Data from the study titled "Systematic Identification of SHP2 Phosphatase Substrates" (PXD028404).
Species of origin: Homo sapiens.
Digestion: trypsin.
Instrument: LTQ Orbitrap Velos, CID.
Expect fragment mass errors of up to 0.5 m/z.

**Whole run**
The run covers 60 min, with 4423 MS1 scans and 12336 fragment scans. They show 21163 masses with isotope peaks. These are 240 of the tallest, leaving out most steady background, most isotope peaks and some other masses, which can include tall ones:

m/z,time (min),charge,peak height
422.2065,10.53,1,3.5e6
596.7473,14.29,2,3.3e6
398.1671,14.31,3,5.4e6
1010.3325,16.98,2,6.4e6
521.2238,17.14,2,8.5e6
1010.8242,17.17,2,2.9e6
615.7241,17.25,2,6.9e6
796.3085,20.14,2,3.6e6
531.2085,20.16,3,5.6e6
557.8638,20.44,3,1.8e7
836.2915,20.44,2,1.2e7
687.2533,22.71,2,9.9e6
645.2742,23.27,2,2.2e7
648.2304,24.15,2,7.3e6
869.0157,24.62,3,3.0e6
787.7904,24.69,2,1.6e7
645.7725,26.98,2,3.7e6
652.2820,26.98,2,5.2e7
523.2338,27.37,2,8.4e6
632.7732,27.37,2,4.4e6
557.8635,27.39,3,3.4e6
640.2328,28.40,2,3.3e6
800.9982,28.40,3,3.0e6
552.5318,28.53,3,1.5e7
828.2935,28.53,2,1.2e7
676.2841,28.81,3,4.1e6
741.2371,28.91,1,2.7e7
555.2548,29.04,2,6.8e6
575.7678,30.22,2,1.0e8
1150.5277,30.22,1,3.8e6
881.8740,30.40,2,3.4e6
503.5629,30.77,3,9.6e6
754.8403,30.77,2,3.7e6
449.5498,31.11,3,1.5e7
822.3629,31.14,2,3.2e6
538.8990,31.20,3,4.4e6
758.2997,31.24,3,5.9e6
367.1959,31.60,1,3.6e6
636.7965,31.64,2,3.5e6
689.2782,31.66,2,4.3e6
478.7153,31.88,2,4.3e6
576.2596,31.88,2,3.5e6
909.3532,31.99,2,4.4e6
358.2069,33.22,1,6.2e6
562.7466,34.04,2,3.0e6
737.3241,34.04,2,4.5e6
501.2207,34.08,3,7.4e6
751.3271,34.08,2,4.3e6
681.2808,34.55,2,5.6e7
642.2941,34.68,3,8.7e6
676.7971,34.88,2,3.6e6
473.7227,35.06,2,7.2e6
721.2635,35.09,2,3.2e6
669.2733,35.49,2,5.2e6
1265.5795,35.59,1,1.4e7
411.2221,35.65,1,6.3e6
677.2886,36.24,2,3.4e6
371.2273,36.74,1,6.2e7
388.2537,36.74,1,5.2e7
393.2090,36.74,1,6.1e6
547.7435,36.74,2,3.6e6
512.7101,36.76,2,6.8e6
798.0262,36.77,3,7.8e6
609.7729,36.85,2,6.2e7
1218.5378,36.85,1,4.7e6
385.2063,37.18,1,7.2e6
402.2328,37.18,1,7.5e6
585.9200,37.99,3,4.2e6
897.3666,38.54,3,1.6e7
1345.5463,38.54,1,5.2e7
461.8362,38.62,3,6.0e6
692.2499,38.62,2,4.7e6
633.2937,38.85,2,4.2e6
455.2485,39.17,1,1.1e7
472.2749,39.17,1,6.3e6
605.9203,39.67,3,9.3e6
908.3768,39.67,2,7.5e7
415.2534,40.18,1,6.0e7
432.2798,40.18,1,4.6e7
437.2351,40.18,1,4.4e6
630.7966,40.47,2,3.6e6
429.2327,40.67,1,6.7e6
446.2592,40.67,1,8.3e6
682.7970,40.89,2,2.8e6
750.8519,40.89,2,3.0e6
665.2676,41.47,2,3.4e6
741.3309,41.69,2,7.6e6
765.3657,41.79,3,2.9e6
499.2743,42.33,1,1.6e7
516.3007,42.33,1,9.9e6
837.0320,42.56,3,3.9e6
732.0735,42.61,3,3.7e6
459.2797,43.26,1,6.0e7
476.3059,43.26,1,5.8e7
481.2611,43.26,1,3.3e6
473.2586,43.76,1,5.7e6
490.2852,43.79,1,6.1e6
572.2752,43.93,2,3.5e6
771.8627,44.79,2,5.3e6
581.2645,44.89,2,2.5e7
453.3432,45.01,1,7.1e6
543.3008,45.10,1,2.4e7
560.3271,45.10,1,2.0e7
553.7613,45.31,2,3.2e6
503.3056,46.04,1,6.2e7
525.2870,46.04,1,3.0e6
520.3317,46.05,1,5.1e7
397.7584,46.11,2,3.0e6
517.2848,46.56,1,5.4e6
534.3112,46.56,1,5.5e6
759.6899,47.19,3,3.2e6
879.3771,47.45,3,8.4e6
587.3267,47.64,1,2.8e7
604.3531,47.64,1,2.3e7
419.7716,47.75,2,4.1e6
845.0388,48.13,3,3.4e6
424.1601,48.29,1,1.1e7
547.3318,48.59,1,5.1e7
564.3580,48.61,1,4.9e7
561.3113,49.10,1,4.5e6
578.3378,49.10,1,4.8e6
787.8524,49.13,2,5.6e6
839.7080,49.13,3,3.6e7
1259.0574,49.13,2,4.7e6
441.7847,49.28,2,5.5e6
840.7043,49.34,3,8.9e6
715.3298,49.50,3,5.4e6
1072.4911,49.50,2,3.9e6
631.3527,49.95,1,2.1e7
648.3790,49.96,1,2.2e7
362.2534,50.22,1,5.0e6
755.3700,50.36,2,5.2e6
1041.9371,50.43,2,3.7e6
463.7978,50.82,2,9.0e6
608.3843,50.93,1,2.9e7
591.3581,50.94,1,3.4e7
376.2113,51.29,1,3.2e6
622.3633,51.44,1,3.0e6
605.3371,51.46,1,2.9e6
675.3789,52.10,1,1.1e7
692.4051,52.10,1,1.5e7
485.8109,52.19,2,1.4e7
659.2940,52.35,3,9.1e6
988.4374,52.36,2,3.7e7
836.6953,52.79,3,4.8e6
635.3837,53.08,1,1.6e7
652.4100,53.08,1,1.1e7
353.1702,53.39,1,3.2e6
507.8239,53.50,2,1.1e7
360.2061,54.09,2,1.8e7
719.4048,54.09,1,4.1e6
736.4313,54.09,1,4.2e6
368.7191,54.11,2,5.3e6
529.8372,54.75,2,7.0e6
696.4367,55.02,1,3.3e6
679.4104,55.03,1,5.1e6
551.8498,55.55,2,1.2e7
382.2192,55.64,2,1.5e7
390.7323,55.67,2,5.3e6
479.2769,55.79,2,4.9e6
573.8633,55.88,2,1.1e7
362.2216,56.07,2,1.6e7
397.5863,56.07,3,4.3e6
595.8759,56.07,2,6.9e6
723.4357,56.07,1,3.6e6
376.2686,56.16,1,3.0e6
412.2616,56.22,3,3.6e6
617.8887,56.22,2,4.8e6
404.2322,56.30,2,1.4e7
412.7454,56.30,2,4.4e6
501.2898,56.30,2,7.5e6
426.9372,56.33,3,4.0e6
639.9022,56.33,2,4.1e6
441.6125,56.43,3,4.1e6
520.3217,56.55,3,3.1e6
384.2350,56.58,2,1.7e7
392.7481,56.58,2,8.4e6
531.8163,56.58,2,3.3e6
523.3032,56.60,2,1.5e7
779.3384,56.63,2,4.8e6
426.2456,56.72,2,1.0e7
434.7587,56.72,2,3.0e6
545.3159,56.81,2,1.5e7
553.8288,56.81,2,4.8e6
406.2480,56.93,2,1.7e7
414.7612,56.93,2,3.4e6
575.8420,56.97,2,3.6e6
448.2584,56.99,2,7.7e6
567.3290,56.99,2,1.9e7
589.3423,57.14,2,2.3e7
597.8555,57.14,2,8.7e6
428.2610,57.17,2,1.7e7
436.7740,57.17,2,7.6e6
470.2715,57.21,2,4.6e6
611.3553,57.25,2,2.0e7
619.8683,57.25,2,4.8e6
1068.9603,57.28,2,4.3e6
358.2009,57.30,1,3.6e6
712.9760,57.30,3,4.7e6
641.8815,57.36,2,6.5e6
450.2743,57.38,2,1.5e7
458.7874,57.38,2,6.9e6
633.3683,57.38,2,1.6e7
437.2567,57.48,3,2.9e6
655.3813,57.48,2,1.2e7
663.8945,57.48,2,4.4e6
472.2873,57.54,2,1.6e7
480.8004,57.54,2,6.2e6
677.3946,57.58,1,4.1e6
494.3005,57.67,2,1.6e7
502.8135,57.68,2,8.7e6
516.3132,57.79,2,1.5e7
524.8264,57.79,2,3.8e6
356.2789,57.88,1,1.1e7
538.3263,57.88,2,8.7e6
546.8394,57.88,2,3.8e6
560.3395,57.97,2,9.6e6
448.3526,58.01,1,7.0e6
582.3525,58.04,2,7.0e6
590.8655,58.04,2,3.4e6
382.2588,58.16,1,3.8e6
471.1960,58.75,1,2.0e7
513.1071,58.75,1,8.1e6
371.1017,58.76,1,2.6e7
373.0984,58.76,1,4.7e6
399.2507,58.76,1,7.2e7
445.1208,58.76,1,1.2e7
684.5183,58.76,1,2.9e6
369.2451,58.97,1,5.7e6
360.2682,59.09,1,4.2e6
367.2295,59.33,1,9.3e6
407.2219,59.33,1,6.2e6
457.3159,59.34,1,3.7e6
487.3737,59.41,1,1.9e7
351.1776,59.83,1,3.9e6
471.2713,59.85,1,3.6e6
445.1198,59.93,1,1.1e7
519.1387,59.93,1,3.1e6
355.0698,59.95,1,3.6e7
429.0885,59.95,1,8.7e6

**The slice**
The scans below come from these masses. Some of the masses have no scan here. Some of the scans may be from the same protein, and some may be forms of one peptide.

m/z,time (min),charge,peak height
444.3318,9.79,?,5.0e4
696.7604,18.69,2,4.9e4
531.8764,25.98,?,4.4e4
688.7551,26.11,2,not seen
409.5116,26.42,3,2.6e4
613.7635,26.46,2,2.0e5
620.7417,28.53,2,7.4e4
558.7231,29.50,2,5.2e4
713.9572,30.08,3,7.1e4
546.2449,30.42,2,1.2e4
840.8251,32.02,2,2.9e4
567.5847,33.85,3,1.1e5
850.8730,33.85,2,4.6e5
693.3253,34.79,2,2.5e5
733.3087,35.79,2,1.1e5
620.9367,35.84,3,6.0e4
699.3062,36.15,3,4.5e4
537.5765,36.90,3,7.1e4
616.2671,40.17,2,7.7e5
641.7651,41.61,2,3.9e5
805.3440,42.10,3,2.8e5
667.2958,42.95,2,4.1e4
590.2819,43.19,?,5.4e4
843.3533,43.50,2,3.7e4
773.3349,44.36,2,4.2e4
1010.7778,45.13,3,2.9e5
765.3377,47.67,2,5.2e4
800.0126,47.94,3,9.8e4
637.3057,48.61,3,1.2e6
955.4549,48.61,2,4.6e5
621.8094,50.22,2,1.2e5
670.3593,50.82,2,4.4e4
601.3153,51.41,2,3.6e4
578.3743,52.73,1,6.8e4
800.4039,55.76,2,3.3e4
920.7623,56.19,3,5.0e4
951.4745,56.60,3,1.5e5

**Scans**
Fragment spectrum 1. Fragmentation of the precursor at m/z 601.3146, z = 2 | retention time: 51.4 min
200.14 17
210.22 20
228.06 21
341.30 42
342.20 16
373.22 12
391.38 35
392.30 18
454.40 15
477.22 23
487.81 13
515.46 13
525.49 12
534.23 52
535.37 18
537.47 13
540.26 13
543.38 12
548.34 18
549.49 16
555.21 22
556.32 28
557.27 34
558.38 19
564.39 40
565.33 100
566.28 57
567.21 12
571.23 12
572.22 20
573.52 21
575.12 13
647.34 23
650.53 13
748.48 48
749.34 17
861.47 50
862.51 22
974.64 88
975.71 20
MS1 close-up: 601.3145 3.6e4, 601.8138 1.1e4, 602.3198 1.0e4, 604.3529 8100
Identified fragments:
y8: 974.64
y4: 534.23
y7: 861.47
y6: 748.48
b3: 341.30
y5: 647.34
y3: 477.22
y7 isotope: 862.51
b2: 228.06
b2-H2O: 210.22
y8 isotope: 975.71
y4 isotope: 535.37
y6 isotope: 749.34
a2: 200.14
b4: 454.40
b6-H2O: 650.53
b5-H2O: 537.47
y8++: 487.81
y2-NH3: 373.22
Best hit: NILLTIGSY[+79.9663]K - very likely

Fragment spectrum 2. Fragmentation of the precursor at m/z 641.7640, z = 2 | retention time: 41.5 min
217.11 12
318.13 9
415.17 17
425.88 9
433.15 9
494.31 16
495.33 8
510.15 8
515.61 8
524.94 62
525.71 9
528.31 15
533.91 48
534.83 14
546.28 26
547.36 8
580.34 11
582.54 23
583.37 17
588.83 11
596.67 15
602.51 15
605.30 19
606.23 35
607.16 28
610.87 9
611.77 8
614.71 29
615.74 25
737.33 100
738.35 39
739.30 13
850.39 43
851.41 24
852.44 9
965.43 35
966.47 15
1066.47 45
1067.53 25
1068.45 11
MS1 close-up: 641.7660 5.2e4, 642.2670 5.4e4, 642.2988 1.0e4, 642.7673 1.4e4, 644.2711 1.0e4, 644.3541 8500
Identified fragments:
y5: 737.33
y8-H2O++: 524.94
y8++: 533.91
y8: 1066.47
y6: 850.39
y5 isotope: 738.35
y7: 965.43
b5: 546.28
y8 isotope: 1067.53
y6 isotope: 851.41
b4-H2O: 415.17
y4: 494.31
b5-H2O: 528.31
y7 isotope: 966.47
b2: 217.11
b4: 433.15
b3: 318.13
y6++: 425.88
b5 isotope: 547.36
Best hit: TDTDLY[+79.9663]EFAK - near certain

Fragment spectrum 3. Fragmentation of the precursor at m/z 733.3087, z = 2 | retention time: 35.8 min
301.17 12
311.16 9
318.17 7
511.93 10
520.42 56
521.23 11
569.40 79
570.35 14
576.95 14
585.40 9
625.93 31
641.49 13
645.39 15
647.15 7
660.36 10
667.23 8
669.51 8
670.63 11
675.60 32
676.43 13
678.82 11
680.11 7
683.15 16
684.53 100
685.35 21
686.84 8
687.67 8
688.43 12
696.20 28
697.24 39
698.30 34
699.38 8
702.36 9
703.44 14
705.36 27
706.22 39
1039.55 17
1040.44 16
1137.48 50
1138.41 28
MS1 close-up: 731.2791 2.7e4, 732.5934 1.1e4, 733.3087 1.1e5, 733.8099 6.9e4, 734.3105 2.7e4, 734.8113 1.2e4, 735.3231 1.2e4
Identified fragments:
precursor-H3PO4++: 684.53
y9++: 569.40
y9-H3PO4++: 520.42
y9: 1137.48
y10++: 625.93
y9 isotope: 1138.41
y9-H3PO4: 1039.55
y6: 683.15
y10-H3PO4++: 576.95
a4 or y3-NH3: 301.17
y8-H2O++: 511.93
y6-H3PO4: 585.40
b4-H2O: 311.16
y11++: 669.51
y3: 318.17
Best hit: AGSLPNY[+79.9663]AT[+79.9663]INGK - near certain

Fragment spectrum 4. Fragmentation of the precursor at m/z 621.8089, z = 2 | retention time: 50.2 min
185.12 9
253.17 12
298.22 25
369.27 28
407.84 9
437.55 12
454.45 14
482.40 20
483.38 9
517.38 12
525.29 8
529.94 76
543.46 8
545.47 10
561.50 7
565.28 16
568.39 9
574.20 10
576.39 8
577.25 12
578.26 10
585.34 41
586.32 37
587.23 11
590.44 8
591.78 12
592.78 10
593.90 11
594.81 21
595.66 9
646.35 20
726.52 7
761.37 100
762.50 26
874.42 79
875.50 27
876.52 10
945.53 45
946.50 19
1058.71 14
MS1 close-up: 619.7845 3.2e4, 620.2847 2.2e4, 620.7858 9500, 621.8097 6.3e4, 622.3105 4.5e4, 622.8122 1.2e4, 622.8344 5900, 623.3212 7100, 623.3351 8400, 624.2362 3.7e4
Identified fragments:
y5: 761.37
y6: 874.42
y8++: 529.94
y7: 945.53
b4: 369.27
y6 isotope: 875.50
y5 isotope: 762.50
b3: 298.22
b5: 482.40
y4: 646.35
y7 isotope: 946.50
y9++: 565.28
a5: 454.45
y8: 1058.71
y3: 517.38
b2: 185.12
b7: 726.52
Best hit: LALALDEY[+79.9663]VR - near certain

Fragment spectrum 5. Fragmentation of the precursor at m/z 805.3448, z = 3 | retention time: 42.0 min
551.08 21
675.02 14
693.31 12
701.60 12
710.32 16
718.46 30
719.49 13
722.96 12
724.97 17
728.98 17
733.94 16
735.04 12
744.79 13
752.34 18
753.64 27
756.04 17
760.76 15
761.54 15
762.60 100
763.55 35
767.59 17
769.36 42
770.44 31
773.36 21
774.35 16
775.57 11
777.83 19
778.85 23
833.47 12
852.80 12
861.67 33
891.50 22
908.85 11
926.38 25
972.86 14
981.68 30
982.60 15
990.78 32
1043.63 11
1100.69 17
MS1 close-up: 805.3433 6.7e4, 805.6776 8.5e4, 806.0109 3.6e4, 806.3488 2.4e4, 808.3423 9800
Identified fragments:
y14++: 762.60
y16++: 861.67
y18++: 990.78
y6: 718.46
y17++: 926.38
b8: 891.50
y10++: 551.08
y10: 1100.69
y13++: 733.94
y6 isotope: 719.49
y7: 833.47
b6: 693.31
y9: 1043.63
Best hit: DDGM[+15.9949]EEVVGHTQGPLDGSLY[+79.9663]AK - very likely

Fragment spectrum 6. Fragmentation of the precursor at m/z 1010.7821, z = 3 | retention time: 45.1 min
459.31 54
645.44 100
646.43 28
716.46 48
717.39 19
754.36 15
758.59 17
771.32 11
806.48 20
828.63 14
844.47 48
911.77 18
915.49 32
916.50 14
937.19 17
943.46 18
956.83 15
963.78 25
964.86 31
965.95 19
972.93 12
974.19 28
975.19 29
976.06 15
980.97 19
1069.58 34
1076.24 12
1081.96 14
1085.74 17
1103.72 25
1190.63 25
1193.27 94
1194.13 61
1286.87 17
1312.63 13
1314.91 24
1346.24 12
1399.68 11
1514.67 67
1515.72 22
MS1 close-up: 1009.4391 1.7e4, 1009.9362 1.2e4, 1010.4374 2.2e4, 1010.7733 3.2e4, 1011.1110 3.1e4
Identified fragments:
y6: 645.44
b22++: 1193.27
y4: 459.31
y7: 716.46
y8: 844.47
y9: 915.49
b17++: 964.86
y6 isotope: 646.43
y11: 1103.72
y12: 1190.63
b25++: 1314.91
y18++: 980.97
y7 isotope: 717.39
b24++: 1286.87
y15++: 758.59
y9 isotope: 916.50
Best hit: IAPC[+58.0055]PSQDSLY[+79.9663]SDPLDSTSAQAGEGVQR - likely or IAPC[+58.0055]PSQDSLYS[+79.9663]DPLDSTSAQAGEGVQR - long shot or IAPC[+58.0055]PSQDS[+79.9663]LYSDPLDSTSAQAGEGVQR - long shot

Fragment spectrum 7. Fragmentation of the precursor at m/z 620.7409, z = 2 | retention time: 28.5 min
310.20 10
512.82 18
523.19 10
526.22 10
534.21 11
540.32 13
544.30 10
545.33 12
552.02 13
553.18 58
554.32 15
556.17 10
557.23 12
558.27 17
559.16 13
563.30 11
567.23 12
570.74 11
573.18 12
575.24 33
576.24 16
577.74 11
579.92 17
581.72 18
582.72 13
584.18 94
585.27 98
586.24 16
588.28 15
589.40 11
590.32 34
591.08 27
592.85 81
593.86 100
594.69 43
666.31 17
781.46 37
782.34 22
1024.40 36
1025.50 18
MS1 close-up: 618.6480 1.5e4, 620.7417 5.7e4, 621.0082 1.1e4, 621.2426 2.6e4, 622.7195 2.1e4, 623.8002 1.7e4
Identified fragments:
y3: 553.18
y5: 781.46
y7: 1024.40
b5: 575.24
y5 isotope: 782.34
y7 isotope: 1025.50
y7++: 512.82
y4: 666.31
b5-NH3: 558.27
b5 isotope: 576.24
y3 isotope: 554.32
b5-H2O: 557.23
y2: 310.20
Best hit: SENEDIY[+79.9663]YK - very likely or SENEDIYY[+79.9663]K - long shot

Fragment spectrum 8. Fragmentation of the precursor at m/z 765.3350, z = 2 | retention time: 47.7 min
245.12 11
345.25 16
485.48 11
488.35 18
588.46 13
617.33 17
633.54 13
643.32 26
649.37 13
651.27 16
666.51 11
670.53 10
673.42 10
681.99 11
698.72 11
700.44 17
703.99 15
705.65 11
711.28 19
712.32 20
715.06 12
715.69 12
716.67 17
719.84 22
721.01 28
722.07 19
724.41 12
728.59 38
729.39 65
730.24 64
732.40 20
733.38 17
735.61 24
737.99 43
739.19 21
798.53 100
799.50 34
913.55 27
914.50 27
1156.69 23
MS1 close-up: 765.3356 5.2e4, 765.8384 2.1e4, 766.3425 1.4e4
Identified fragments:
y6: 798.53
y6 isotope: 799.50
y7: 913.55
y11++: 643.32
y10: 1156.69
b7: 732.40
b5: 488.35
b6: 617.33
y3: 345.25
y4: 588.46
b2: 245.12
Best hit: MLEGGEDPLY[+79.9663]VAR - near certain

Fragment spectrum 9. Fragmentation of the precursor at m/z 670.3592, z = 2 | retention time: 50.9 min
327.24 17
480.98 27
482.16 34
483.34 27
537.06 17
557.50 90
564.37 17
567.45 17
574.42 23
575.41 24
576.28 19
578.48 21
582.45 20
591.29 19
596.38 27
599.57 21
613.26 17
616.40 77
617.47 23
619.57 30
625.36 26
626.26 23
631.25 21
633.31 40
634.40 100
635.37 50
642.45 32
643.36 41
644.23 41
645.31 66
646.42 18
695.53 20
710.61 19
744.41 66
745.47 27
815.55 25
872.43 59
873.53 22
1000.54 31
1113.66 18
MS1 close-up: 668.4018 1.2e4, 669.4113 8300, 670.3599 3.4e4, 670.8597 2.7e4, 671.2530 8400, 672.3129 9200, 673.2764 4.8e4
Identified fragments:
y11++: 557.50
y6: 744.41
y5: 645.31
y8: 872.43
y10: 1000.54
y6 isotope: 745.47
b7: 596.38
y7: 815.55
y4: 574.42
y8 isotope: 873.53
b7-H2O: 578.48
b8: 695.53
y5 isotope: 646.42
y11: 1113.66
Best hit: LLLGAGAVAY[+79.9663]GVR - near certain

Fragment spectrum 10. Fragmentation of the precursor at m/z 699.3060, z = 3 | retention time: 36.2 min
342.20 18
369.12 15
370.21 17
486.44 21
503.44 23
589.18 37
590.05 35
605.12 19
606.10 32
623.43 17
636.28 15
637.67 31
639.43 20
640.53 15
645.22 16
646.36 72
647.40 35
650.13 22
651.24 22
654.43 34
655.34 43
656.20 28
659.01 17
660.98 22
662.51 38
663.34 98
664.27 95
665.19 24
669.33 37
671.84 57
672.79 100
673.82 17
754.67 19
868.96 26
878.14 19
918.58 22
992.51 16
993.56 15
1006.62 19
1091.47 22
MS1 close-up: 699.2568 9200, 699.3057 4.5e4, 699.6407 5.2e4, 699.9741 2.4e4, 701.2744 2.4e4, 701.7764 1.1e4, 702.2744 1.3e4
Identified fragments:
y6: 646.36
y5: 589.18
y6 isotope: 647.40
b5: 606.10
y16-H2O++: 868.96
y10++: 503.44
b9: 1091.47
y9: 918.58
b14++: 754.67
y16++: 878.14
b3: 342.20
b8: 992.51
Best hit: VELPS[+79.9663]EEQVSGSQGPSEEK - likely or VELPSEEQVS[+79.9663]GSQGPSEEK - long shot

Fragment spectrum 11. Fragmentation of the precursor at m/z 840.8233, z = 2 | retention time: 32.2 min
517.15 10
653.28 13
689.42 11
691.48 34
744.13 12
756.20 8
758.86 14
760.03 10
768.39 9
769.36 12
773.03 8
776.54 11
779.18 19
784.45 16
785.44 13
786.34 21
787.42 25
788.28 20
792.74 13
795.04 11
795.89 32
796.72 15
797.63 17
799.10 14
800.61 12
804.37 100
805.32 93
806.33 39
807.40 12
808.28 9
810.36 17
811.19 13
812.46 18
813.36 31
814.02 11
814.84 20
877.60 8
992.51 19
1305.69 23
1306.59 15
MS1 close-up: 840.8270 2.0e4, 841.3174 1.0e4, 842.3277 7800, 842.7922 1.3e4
Identified fragments:
b7: 804.37
y5: 691.48
y11: 1305.69
b7-H2O: 786.34
y8: 992.51
y11 isotope: 1306.59
y11++: 653.28
b6: 689.42
y3: 517.15
y7: 877.60
Best hit: YPDPSEDADSSY[+79.9663]VR - very likely

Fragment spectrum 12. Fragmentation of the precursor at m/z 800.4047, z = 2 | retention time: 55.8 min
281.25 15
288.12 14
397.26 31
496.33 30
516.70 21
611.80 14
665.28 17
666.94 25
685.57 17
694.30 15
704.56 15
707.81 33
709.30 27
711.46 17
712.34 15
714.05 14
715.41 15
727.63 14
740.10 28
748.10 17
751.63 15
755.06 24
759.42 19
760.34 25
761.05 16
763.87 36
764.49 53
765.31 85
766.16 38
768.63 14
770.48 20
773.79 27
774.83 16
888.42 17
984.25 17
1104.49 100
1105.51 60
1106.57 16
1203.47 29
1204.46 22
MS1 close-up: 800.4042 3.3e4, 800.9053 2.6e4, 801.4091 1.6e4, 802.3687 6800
Identified fragments:
y8: 1104.49
y8 isotope: 1105.51
b4: 397.26
b5: 496.33
y9: 1203.47
y9 isotope: 1204.46
y5: 759.42
y6: 888.42
y11++ or b7-H2O: 694.30
y2: 288.12
Best hit: VLLAVSEEY[+79.9663]LDLR - near certain

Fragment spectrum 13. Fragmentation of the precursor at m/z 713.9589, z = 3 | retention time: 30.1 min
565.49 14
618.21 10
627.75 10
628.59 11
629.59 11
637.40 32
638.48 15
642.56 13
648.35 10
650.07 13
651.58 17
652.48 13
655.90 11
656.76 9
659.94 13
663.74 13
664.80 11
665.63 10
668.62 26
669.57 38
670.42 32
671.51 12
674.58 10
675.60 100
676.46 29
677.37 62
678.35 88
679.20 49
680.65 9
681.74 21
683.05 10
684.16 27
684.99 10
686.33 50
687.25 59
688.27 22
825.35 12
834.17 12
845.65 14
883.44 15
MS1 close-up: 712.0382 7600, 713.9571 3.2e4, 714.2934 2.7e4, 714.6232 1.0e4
Identified fragments:
b8-H2O: 687.25
b8-H2O isotope: 688.27
y16++ or b17++: 883.44
b9: 834.17
Best hit: AESSDSGAESEEEEAQEEVK - long shot or RTADSSSS[+79.9663]EDEEEYVVEK - long shot or RTADS[+79.9663]SSSEDEEEYVVEK - long shot or RTADSSS[+79.9663]SEDEEEYVVEK - long shot

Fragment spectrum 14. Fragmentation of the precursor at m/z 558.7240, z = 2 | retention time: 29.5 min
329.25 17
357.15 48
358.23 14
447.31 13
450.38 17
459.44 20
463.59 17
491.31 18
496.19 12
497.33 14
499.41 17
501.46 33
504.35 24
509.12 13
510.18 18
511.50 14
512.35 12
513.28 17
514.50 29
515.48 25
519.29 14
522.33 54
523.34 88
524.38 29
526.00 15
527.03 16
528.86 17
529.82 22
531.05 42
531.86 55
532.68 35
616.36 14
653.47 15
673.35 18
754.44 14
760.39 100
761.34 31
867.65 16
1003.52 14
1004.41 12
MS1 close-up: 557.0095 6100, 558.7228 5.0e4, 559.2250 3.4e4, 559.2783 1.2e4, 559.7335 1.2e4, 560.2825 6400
Identified fragments:
y6: 760.39
b2: 357.15
y6 isotope: 761.34
y5: 673.35
a2: 329.25
y7: 1003.52
b2 isotope: 358.23
y4: 616.36
y7 isotope: 1004.41
Best hit: IY[+79.9663]SGDYYR - toss-up or LY[+79.9663]SGDYYR - toss-up

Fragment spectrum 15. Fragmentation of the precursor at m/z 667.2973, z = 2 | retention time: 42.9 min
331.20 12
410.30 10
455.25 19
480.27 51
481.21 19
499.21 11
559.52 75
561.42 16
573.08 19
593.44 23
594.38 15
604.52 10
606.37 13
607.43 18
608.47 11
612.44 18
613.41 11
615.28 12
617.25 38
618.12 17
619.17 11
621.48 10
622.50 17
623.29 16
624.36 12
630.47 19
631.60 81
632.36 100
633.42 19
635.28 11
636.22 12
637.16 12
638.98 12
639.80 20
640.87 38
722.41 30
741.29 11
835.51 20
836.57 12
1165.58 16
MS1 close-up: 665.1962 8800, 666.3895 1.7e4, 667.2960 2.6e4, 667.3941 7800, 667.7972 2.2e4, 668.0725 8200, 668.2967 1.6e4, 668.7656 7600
Identified fragments:
y10++: 631.60
y4: 480.27
y6: 722.41
y5: 593.44
y7: 835.51
b5: 612.44
y9: 1165.58
y7 isotope: 836.57
b4: 499.21
b6: 741.29
Best hit: APSY[+79.9663]LEISSMR - near certain

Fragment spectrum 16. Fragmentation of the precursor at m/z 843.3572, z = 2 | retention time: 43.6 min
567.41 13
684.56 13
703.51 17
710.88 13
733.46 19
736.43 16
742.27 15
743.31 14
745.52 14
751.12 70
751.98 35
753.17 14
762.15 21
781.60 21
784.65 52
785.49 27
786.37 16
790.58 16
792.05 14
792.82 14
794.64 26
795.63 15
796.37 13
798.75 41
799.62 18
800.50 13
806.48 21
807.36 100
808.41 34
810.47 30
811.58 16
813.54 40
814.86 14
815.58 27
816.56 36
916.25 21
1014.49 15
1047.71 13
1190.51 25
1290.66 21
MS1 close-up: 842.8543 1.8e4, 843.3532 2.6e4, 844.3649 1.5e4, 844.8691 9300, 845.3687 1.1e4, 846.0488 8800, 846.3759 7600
Identified fragments:
precursor-H3PO4++: 794.64
y7: 806.48
y9: 1047.71
Best hit: LY[+79.9663]S[+79.9663]DLQTPGRYGR - long shot or LY[+79.9663]SDLQTPGRY[+79.9663]GR - long shot or LYS[+79.9663]DLQTPGRY[+79.9663]GR - long shot

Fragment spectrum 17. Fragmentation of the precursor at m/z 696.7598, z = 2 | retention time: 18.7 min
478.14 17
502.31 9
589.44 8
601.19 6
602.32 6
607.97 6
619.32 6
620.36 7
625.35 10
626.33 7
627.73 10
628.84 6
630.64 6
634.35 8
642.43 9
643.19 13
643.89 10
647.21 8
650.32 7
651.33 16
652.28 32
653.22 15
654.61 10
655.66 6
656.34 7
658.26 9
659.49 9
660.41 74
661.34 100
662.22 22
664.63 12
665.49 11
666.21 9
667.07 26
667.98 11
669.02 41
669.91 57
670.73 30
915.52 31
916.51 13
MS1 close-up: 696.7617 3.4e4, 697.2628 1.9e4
Identified fragments:
y8: 915.52
b3: 478.14
y8 isotope: 916.51
y4: 502.31
y5: 589.44
Best hit: YS[+79.9663]M[+15.9949]PDNSPETR - likely or Y[+79.9663]SM[+15.9949]PDNSPETR - long shot

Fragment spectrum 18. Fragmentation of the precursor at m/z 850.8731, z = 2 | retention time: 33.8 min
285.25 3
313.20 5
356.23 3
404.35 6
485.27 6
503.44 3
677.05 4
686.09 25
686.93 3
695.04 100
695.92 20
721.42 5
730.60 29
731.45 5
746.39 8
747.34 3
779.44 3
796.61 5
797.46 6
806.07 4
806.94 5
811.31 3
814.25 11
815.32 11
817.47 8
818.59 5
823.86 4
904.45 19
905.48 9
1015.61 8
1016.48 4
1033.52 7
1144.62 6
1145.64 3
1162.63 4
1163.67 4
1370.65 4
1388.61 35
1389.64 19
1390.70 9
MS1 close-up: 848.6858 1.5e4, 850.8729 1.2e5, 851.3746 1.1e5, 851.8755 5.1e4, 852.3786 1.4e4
Identified fragments:
y12++: 695.04
y12: 1388.61
y13++: 730.60
y12-H2O++: 686.09
y8: 904.45
y12 isotope: 1389.64
y8 isotope: 905.48
y6: 746.39
y7: 817.47
y9: 1033.52
b8: 797.46
y5-H2O: 485.27
y4: 404.35
y10-H2O: 1144.62
y13-H2O++: 721.42
y7 isotope: 818.59
b4: 313.20
y10: 1162.63
y10 isotope: 1163.67
y12-H2O: 1370.65
a4: 285.25
b8-H2O: 779.44
y5: 503.44
y10-H2O isotope: 1145.64
y6 isotope: 747.34
Best hit: LGAAPEEESAY[+79.9663]VAGEK - near certain

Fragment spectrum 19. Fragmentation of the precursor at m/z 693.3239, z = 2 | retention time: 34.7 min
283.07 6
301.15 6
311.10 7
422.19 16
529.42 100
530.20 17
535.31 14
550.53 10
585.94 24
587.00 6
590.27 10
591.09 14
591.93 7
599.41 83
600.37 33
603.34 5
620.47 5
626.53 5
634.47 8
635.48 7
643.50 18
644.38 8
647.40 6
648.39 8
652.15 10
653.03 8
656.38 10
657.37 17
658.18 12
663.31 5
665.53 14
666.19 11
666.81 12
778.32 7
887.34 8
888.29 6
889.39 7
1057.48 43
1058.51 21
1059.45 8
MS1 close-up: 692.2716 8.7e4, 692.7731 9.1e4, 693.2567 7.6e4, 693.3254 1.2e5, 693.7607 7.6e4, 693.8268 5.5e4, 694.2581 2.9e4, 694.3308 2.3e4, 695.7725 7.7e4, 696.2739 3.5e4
Against scan 3, this peptide measures about 79.97 Da lighter. Moved by the same mass, divided by the ion's charge: scan 3's y6 to 603.34, y9 to 1057.48, y9++ to 529.42, y10++ to 585.94.
Identified fragments:
y9++: 529.42
y9: 1057.48
y10++: 585.94
y9 isotope: 1058.51
b4-H2O: 311.10
y6: 603.34
Best hit: AGSLPNY[+79.9663]ATINGK - very likely

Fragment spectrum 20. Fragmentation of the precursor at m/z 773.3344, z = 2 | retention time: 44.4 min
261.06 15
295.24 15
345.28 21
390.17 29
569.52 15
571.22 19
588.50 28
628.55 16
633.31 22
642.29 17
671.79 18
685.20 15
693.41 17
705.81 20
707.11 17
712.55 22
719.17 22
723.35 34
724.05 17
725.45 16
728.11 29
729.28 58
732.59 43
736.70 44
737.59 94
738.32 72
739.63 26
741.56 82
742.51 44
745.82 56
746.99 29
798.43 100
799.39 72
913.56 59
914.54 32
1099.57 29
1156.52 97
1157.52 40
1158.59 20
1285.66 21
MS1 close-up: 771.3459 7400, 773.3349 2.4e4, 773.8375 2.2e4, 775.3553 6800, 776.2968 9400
Compared with scan 8, the neutral mass is about 16.00 Da heavier. The peaks in common include scan 8's y3, y4, y6, y7 and y10. Moved by the same mass: that scan's b2 to 261.06, b6 to 633.31.
Identified fragments:
y6: 798.43
y10: 1156.52
y7: 913.56
y10 isotope: 1157.52
y7 isotope: 914.54
y9: 1099.57
b3: 390.17
y4: 588.50
b6: 633.31
y11: 1285.66
y3: 345.28
y4-NH3: 571.22
b2: 261.06
Best hit: M[+15.9949]LEGGEDPLY[+79.9663]VAR - near certain

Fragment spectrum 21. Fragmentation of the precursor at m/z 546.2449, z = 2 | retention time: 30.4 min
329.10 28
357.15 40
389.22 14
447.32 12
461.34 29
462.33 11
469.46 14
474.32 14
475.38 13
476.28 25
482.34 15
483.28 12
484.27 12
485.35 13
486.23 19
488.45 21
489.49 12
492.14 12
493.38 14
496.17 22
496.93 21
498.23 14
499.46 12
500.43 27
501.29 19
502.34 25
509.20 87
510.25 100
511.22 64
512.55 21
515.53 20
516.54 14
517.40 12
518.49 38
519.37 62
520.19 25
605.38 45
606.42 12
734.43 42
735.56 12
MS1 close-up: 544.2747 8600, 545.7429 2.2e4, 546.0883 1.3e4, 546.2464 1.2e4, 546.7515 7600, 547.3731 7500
Identified fragments:
y5: 605.38
y6: 734.43
b2: 357.15
a2: 329.10
y4: 476.28
b3: 486.23
y3: 389.22
y5 isotope: 606.42
y6 isotope: 735.56
Best hit: Y[+79.9663]LEESTIR with an M+1 precursor - toss-up

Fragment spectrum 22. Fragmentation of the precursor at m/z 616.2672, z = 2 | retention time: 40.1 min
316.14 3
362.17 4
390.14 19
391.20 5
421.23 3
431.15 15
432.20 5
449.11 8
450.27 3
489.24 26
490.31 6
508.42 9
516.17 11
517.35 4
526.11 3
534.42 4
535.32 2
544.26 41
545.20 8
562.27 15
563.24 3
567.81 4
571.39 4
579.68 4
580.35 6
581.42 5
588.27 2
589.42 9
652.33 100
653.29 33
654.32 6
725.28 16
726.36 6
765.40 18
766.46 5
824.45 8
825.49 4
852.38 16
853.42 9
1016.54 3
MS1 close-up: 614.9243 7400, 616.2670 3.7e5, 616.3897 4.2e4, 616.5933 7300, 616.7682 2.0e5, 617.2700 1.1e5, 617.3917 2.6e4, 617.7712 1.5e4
Identified fragments:
y4: 652.33
y4 isotope: 653.29
y3: 489.24
y2: 390.14
y5: 765.40
y6: 852.38
b6-H2O: 725.28
b5-H2O: 562.27
y7++: 508.42
y6 isotope: 853.42
b4-H2O: 449.11
b7-H2O: 824.45
y3 isotope: 490.31
b5: 580.35
y5 isotope: 766.46
y2 isotope: 391.20
b3-H2O: 362.17
b7-H2O isotope: 825.49
b4-H2O isotope: 450.27
b5-H2O isotope: 563.24
Best hit: ESYSIYVY[+79.9663]K - near certain

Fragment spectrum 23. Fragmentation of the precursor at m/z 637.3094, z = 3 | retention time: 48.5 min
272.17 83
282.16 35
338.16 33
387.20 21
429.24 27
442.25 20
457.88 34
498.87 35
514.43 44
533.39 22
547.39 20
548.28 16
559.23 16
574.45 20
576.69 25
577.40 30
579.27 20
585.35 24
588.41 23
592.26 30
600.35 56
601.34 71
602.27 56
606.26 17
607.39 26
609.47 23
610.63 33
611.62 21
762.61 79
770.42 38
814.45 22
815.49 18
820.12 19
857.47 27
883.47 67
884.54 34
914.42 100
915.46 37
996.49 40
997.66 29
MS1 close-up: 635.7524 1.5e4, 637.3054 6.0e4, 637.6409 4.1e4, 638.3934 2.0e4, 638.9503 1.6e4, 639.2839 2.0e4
Identified fragments:
y7: 914.42
y2: 272.17
b13++: 762.61
b8: 883.47
y8++: 514.43
b9: 996.49
b7: 770.42
y7 isotope: 915.46
b9++: 498.87
y7++: 457.88
b8 isotope: 884.54
b9 isotope: 997.66
y6++: 429.24
y6: 857.47
y3: 387.20
b4: 442.25
b14++: 820.12
Best hit: LQAEAQELLGY[+79.9663]QVDPR - very likely

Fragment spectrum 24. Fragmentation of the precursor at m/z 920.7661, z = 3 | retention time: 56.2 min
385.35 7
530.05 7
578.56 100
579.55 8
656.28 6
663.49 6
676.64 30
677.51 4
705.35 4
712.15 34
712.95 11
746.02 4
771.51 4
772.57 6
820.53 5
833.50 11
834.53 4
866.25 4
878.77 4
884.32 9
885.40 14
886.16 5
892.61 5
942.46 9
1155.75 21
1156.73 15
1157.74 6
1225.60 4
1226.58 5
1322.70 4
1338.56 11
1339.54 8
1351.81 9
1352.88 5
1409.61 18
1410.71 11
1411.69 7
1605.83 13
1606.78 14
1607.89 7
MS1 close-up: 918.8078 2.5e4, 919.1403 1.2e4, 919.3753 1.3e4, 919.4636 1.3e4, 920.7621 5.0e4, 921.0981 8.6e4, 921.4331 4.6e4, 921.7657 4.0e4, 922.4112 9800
Identified fragments:
y10++: 578.56
y13++: 712.15
y12++: 676.64
y10: 1155.75
b12: 1409.61
y10 isotope: 1156.73
b14 isotope: 1606.78
b14: 1605.83
b12 isotope: 1410.71
y7: 833.50
b11: 1338.56
y12: 1351.81
b7: 942.46
b11 isotope: 1339.54
y9++: 530.05
y3: 385.35
y5: 663.49
y12 isotope: 1352.88
b12++: 705.35
b10: 1225.60
y7 isotope: 834.53
Best hit: EDPIY[+79.9663]DEPEGLAPVPPQGLYDLPR - very likely

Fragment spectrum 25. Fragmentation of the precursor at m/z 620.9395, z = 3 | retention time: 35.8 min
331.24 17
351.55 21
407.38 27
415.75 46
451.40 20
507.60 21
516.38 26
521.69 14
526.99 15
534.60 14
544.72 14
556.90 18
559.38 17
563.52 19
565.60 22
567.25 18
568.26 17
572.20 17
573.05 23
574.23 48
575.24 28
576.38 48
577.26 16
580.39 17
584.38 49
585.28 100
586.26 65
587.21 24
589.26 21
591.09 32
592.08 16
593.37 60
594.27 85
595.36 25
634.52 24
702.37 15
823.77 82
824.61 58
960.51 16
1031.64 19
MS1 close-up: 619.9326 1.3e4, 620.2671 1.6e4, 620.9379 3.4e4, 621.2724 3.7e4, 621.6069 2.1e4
Identified fragments:
y14++: 823.77
y4: 574.23
b5 or b10++: 516.38
y9++: 565.60
y7++: 451.40
b10: 1031.64
b11++: 580.39
y3: 331.24
b9: 960.51
y5: 702.37
Best hit: VDATEESDLAQQY[+79.9663]GVR - near certain

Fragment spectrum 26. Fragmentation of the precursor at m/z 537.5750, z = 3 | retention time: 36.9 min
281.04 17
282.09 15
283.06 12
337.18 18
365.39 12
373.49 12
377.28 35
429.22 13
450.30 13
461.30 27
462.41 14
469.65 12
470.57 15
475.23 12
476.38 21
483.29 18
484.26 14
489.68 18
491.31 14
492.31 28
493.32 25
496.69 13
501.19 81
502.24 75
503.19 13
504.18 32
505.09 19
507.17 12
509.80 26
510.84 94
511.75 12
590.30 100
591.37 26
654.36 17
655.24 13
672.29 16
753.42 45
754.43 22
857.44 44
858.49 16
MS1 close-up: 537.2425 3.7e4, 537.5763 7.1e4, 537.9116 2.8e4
Identified fragments:
y6: 590.30
b8++: 510.84
y7: 753.42
b7: 857.44
y7++: 377.28
y6 isotope: 591.37
y7 isotope: 754.43
y4: 476.38
b5: 672.29
b7 isotope: 858.49
b7++: 429.22
Best hit: VY[+79.9663]ESIGQYGGETVK with an M+1 precursor - likely

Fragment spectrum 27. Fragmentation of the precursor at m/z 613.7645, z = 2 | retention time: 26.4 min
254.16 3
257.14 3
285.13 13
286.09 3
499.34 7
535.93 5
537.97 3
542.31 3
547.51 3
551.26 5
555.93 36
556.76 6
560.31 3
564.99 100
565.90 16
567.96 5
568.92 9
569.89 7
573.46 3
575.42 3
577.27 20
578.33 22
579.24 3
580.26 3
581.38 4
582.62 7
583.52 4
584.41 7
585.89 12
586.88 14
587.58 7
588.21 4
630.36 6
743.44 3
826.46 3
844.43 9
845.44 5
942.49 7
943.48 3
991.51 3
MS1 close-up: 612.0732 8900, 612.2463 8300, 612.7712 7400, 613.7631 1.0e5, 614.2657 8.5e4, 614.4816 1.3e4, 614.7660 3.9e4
Identified fragments:
precursor-H3PO4++: 564.99
b2: 285.13
y7-H3PO4: 844.43
y7: 942.49
y4-H3PO4: 499.34
b5: 630.36
y7-H3PO4 isotope: 845.44
y8-H3PO4: 991.51
y7 isotope: 943.48
a2: 257.14
Best hit: HFTEDIQT[+79.9663]R - near certain

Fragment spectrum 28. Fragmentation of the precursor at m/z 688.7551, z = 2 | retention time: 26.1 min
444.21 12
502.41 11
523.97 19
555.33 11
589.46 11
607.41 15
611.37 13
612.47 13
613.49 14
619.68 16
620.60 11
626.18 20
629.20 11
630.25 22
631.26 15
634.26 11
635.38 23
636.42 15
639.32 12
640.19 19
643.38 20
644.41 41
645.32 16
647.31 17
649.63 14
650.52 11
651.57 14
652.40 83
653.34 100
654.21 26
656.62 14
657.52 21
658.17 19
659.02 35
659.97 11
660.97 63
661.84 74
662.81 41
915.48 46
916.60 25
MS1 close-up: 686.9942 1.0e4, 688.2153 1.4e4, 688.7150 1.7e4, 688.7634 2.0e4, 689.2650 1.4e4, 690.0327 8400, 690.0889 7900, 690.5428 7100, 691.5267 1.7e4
Identified fragments:
y8: 915.48
y8 isotope: 916.60
y9++: 523.97
y10++: 607.41
b3-H2O: 444.21
y5: 589.46
y4: 502.41
Best hit: YS[+79.9663]MPDNSPETR - very likely

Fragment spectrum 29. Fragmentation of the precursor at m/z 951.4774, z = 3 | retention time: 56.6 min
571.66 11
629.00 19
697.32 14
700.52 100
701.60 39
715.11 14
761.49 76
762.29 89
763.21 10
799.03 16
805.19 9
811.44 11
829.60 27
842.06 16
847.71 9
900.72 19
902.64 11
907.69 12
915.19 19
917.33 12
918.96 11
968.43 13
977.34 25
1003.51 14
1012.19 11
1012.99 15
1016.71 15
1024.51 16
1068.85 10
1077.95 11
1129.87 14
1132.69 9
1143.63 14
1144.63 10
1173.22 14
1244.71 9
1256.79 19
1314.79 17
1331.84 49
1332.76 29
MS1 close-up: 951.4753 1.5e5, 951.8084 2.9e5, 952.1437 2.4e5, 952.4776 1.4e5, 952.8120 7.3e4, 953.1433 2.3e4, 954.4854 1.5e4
Identified fragments:
y6: 700.52
y13++: 761.49
b13: 1331.84
y6 isotope: 701.60
b13 isotope: 1332.76
y7: 829.60
b18++: 977.34
y8: 900.72
y10++: 629.00
y10: 1256.79
b16++: 799.03
b10: 1016.71
b11: 1129.87
y9: 1143.63
b14++: 715.11
y16++: 918.96
y9 isotope: 1144.63
y14++: 805.19
b12: 1244.71
Best hit: LPSPPGPQELLDSPPALY[+79.9663]AEPLDSLR - very likely

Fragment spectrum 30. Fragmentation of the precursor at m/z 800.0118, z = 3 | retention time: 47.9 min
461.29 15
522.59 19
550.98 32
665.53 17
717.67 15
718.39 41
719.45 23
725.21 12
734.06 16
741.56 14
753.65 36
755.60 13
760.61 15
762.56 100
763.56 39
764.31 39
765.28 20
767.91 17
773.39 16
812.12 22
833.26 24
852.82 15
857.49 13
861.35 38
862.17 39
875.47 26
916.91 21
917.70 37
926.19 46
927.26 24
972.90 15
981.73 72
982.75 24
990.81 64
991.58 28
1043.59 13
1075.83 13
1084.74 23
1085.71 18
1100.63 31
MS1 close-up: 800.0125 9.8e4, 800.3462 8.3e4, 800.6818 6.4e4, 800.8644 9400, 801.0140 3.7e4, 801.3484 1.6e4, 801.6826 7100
Against scan 5, the neutral mass is about 16.00 Da lighter. Shared peaks include that scan's y9, y10, y10++, y13++, y14++, y16++, y17++ and y18++. Shifted by that mass: that scan's b8 to 875.47.
Identified fragments:
y14++: 762.56
y18++: 990.81
y17++: 926.19
y6: 718.39
y16++: 861.35
y10++: 550.98
y10: 1100.63
b8: 875.47
y7: 833.26
y20++: 1084.74
y6 isotope: 719.45
y15++: 812.12
y9++: 522.59
y12++: 665.53
y13++: 734.06
y3: 461.29
y9: 1043.59
b8-H2O: 857.49
Best hit: DDGMEEVVGHTQGPLDGSLY[+79.9663]AK - near certain

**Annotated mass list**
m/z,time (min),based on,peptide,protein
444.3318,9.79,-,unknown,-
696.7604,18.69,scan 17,YS[+79.9663]M[+15.9949]PDNSPETR (site uncertain),TNS1
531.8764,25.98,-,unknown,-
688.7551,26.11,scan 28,YS[+79.9663]MPDNSPETR,TNS1
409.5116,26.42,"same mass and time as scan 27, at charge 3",HFTEDIQT[+79.9663]R,SRPK1 (or a close relative)
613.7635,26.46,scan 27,HFTEDIQT[+79.9663]R,SRPK1 (or a close relative)
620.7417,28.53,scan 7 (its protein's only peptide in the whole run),SENEDIY[+79.9663]YK (site uncertain),ADGRL2 (rests on one peptide)
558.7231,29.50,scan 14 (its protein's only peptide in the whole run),IY[+79.9663]SGDYYR (I or L uncertain),DDR2 (or a close relative) (rests on one peptide)
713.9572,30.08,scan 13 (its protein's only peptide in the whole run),AESSDSGAESEEEEAQEEVK (only a guess),"ACBD5, if the peptide is right (rests on one peptide)"
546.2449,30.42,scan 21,Y[+79.9663]LEESTIR with an M+1 precursor (uncertain),-
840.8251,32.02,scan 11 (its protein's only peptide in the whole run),YPDPSEDADSSY[+79.9663]VR,SPRED2 (rests on one peptide)
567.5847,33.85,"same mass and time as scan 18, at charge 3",LGAAPEEESAY[+79.9663]VAGEK,NSFL1C
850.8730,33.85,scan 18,LGAAPEEESAY[+79.9663]VAGEK,NSFL1C
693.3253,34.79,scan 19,AGSLPNY[+79.9663]ATINGK,TNS1
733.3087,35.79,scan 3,AGSLPNY[+79.9663]AT[+79.9663]INGK,TNS1
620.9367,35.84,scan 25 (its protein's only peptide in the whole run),VDATEESDLAQQY[+79.9663]GVR,P4HB (rests on one peptide)
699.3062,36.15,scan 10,VELPS[+79.9663]EEQVSGSQGPSEEK (site uncertain),AKAP12
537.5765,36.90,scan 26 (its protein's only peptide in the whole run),VY[+79.9663]ESIGQYGGETVK with an M+1 precursor (uncertain),"PALS1, if the peptide is right (rests on one peptide)"
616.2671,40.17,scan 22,ESYSIYVY[+79.9663]K,H2BC26 (or a close relative)
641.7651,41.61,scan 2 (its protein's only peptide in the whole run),TDTDLY[+79.9663]EFAK,PPWD1 (rests on one peptide)
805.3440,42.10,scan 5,DDGM[+15.9949]EEVVGHTQGPLDGSLY[+79.9663]AK,TNS1
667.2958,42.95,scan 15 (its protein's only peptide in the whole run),APSY[+79.9663]LEISSMR,GTF2I (rests on one peptide)
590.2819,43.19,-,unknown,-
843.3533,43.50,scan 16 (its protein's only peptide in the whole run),LY[+79.9663]S[+79.9663]DLQTPGRYGR (only a guess),"PTCHD1, if the peptide is right (rests on one peptide)"
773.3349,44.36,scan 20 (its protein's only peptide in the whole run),M[+15.9949]LEGGEDPLY[+79.9663]VAR,WRNIP1 (rests on one peptide)
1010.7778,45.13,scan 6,IAPC[+58.0055]PSQDSLY[+79.9663]SDPLDSTSAQAGEGVQR (site uncertain),DOK1
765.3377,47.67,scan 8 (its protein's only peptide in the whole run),MLEGGEDPLY[+79.9663]VAR,WRNIP1 (rests on one peptide)
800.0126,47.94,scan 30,DDGMEEVVGHTQGPLDGSLY[+79.9663]AK,TNS1
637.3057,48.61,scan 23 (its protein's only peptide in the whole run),LQAEAQELLGY[+79.9663]QVDPR,GADD45GIP1 (rests on one peptide)
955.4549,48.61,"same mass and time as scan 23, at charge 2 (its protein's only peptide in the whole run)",LQAEAQELLGY[+79.9663]QVDPR,GADD45GIP1 (rests on one peptide)
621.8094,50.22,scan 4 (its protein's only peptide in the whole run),LALALDEY[+79.9663]VR,WWC2 (rests on one peptide)
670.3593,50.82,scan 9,LLLGAGAVAY[+79.9663]GVR,PHB2
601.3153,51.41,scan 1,NILLTIGSY[+79.9663]K,CAD
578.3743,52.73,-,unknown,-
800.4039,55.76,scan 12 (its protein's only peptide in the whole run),VLLAVSEEY[+79.9663]LDLR,FGFR4 (rests on one peptide)
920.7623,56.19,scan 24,EDPIY[+79.9663]DEPEGLAPVPPQGLYDLPR,DOK1
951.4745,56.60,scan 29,LPSPPGPQELLDSPPALY[+79.9663]AEPLDSLR,DOK1

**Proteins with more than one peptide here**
- Scans 3, 5, 17, 19, 28 and 30: 3 peptides of Tensin-1 (TNS1, Q9HBL0). These scans cover residues 472-493, 1502-1514 and 1544-1554 of its 1839 residues.
- Scans 6, 24 and 29: 3 peptides of Docking protein 1 (DOK1, Q99704). These scans cover residues 279-332 and 358-381 of its 481 residues.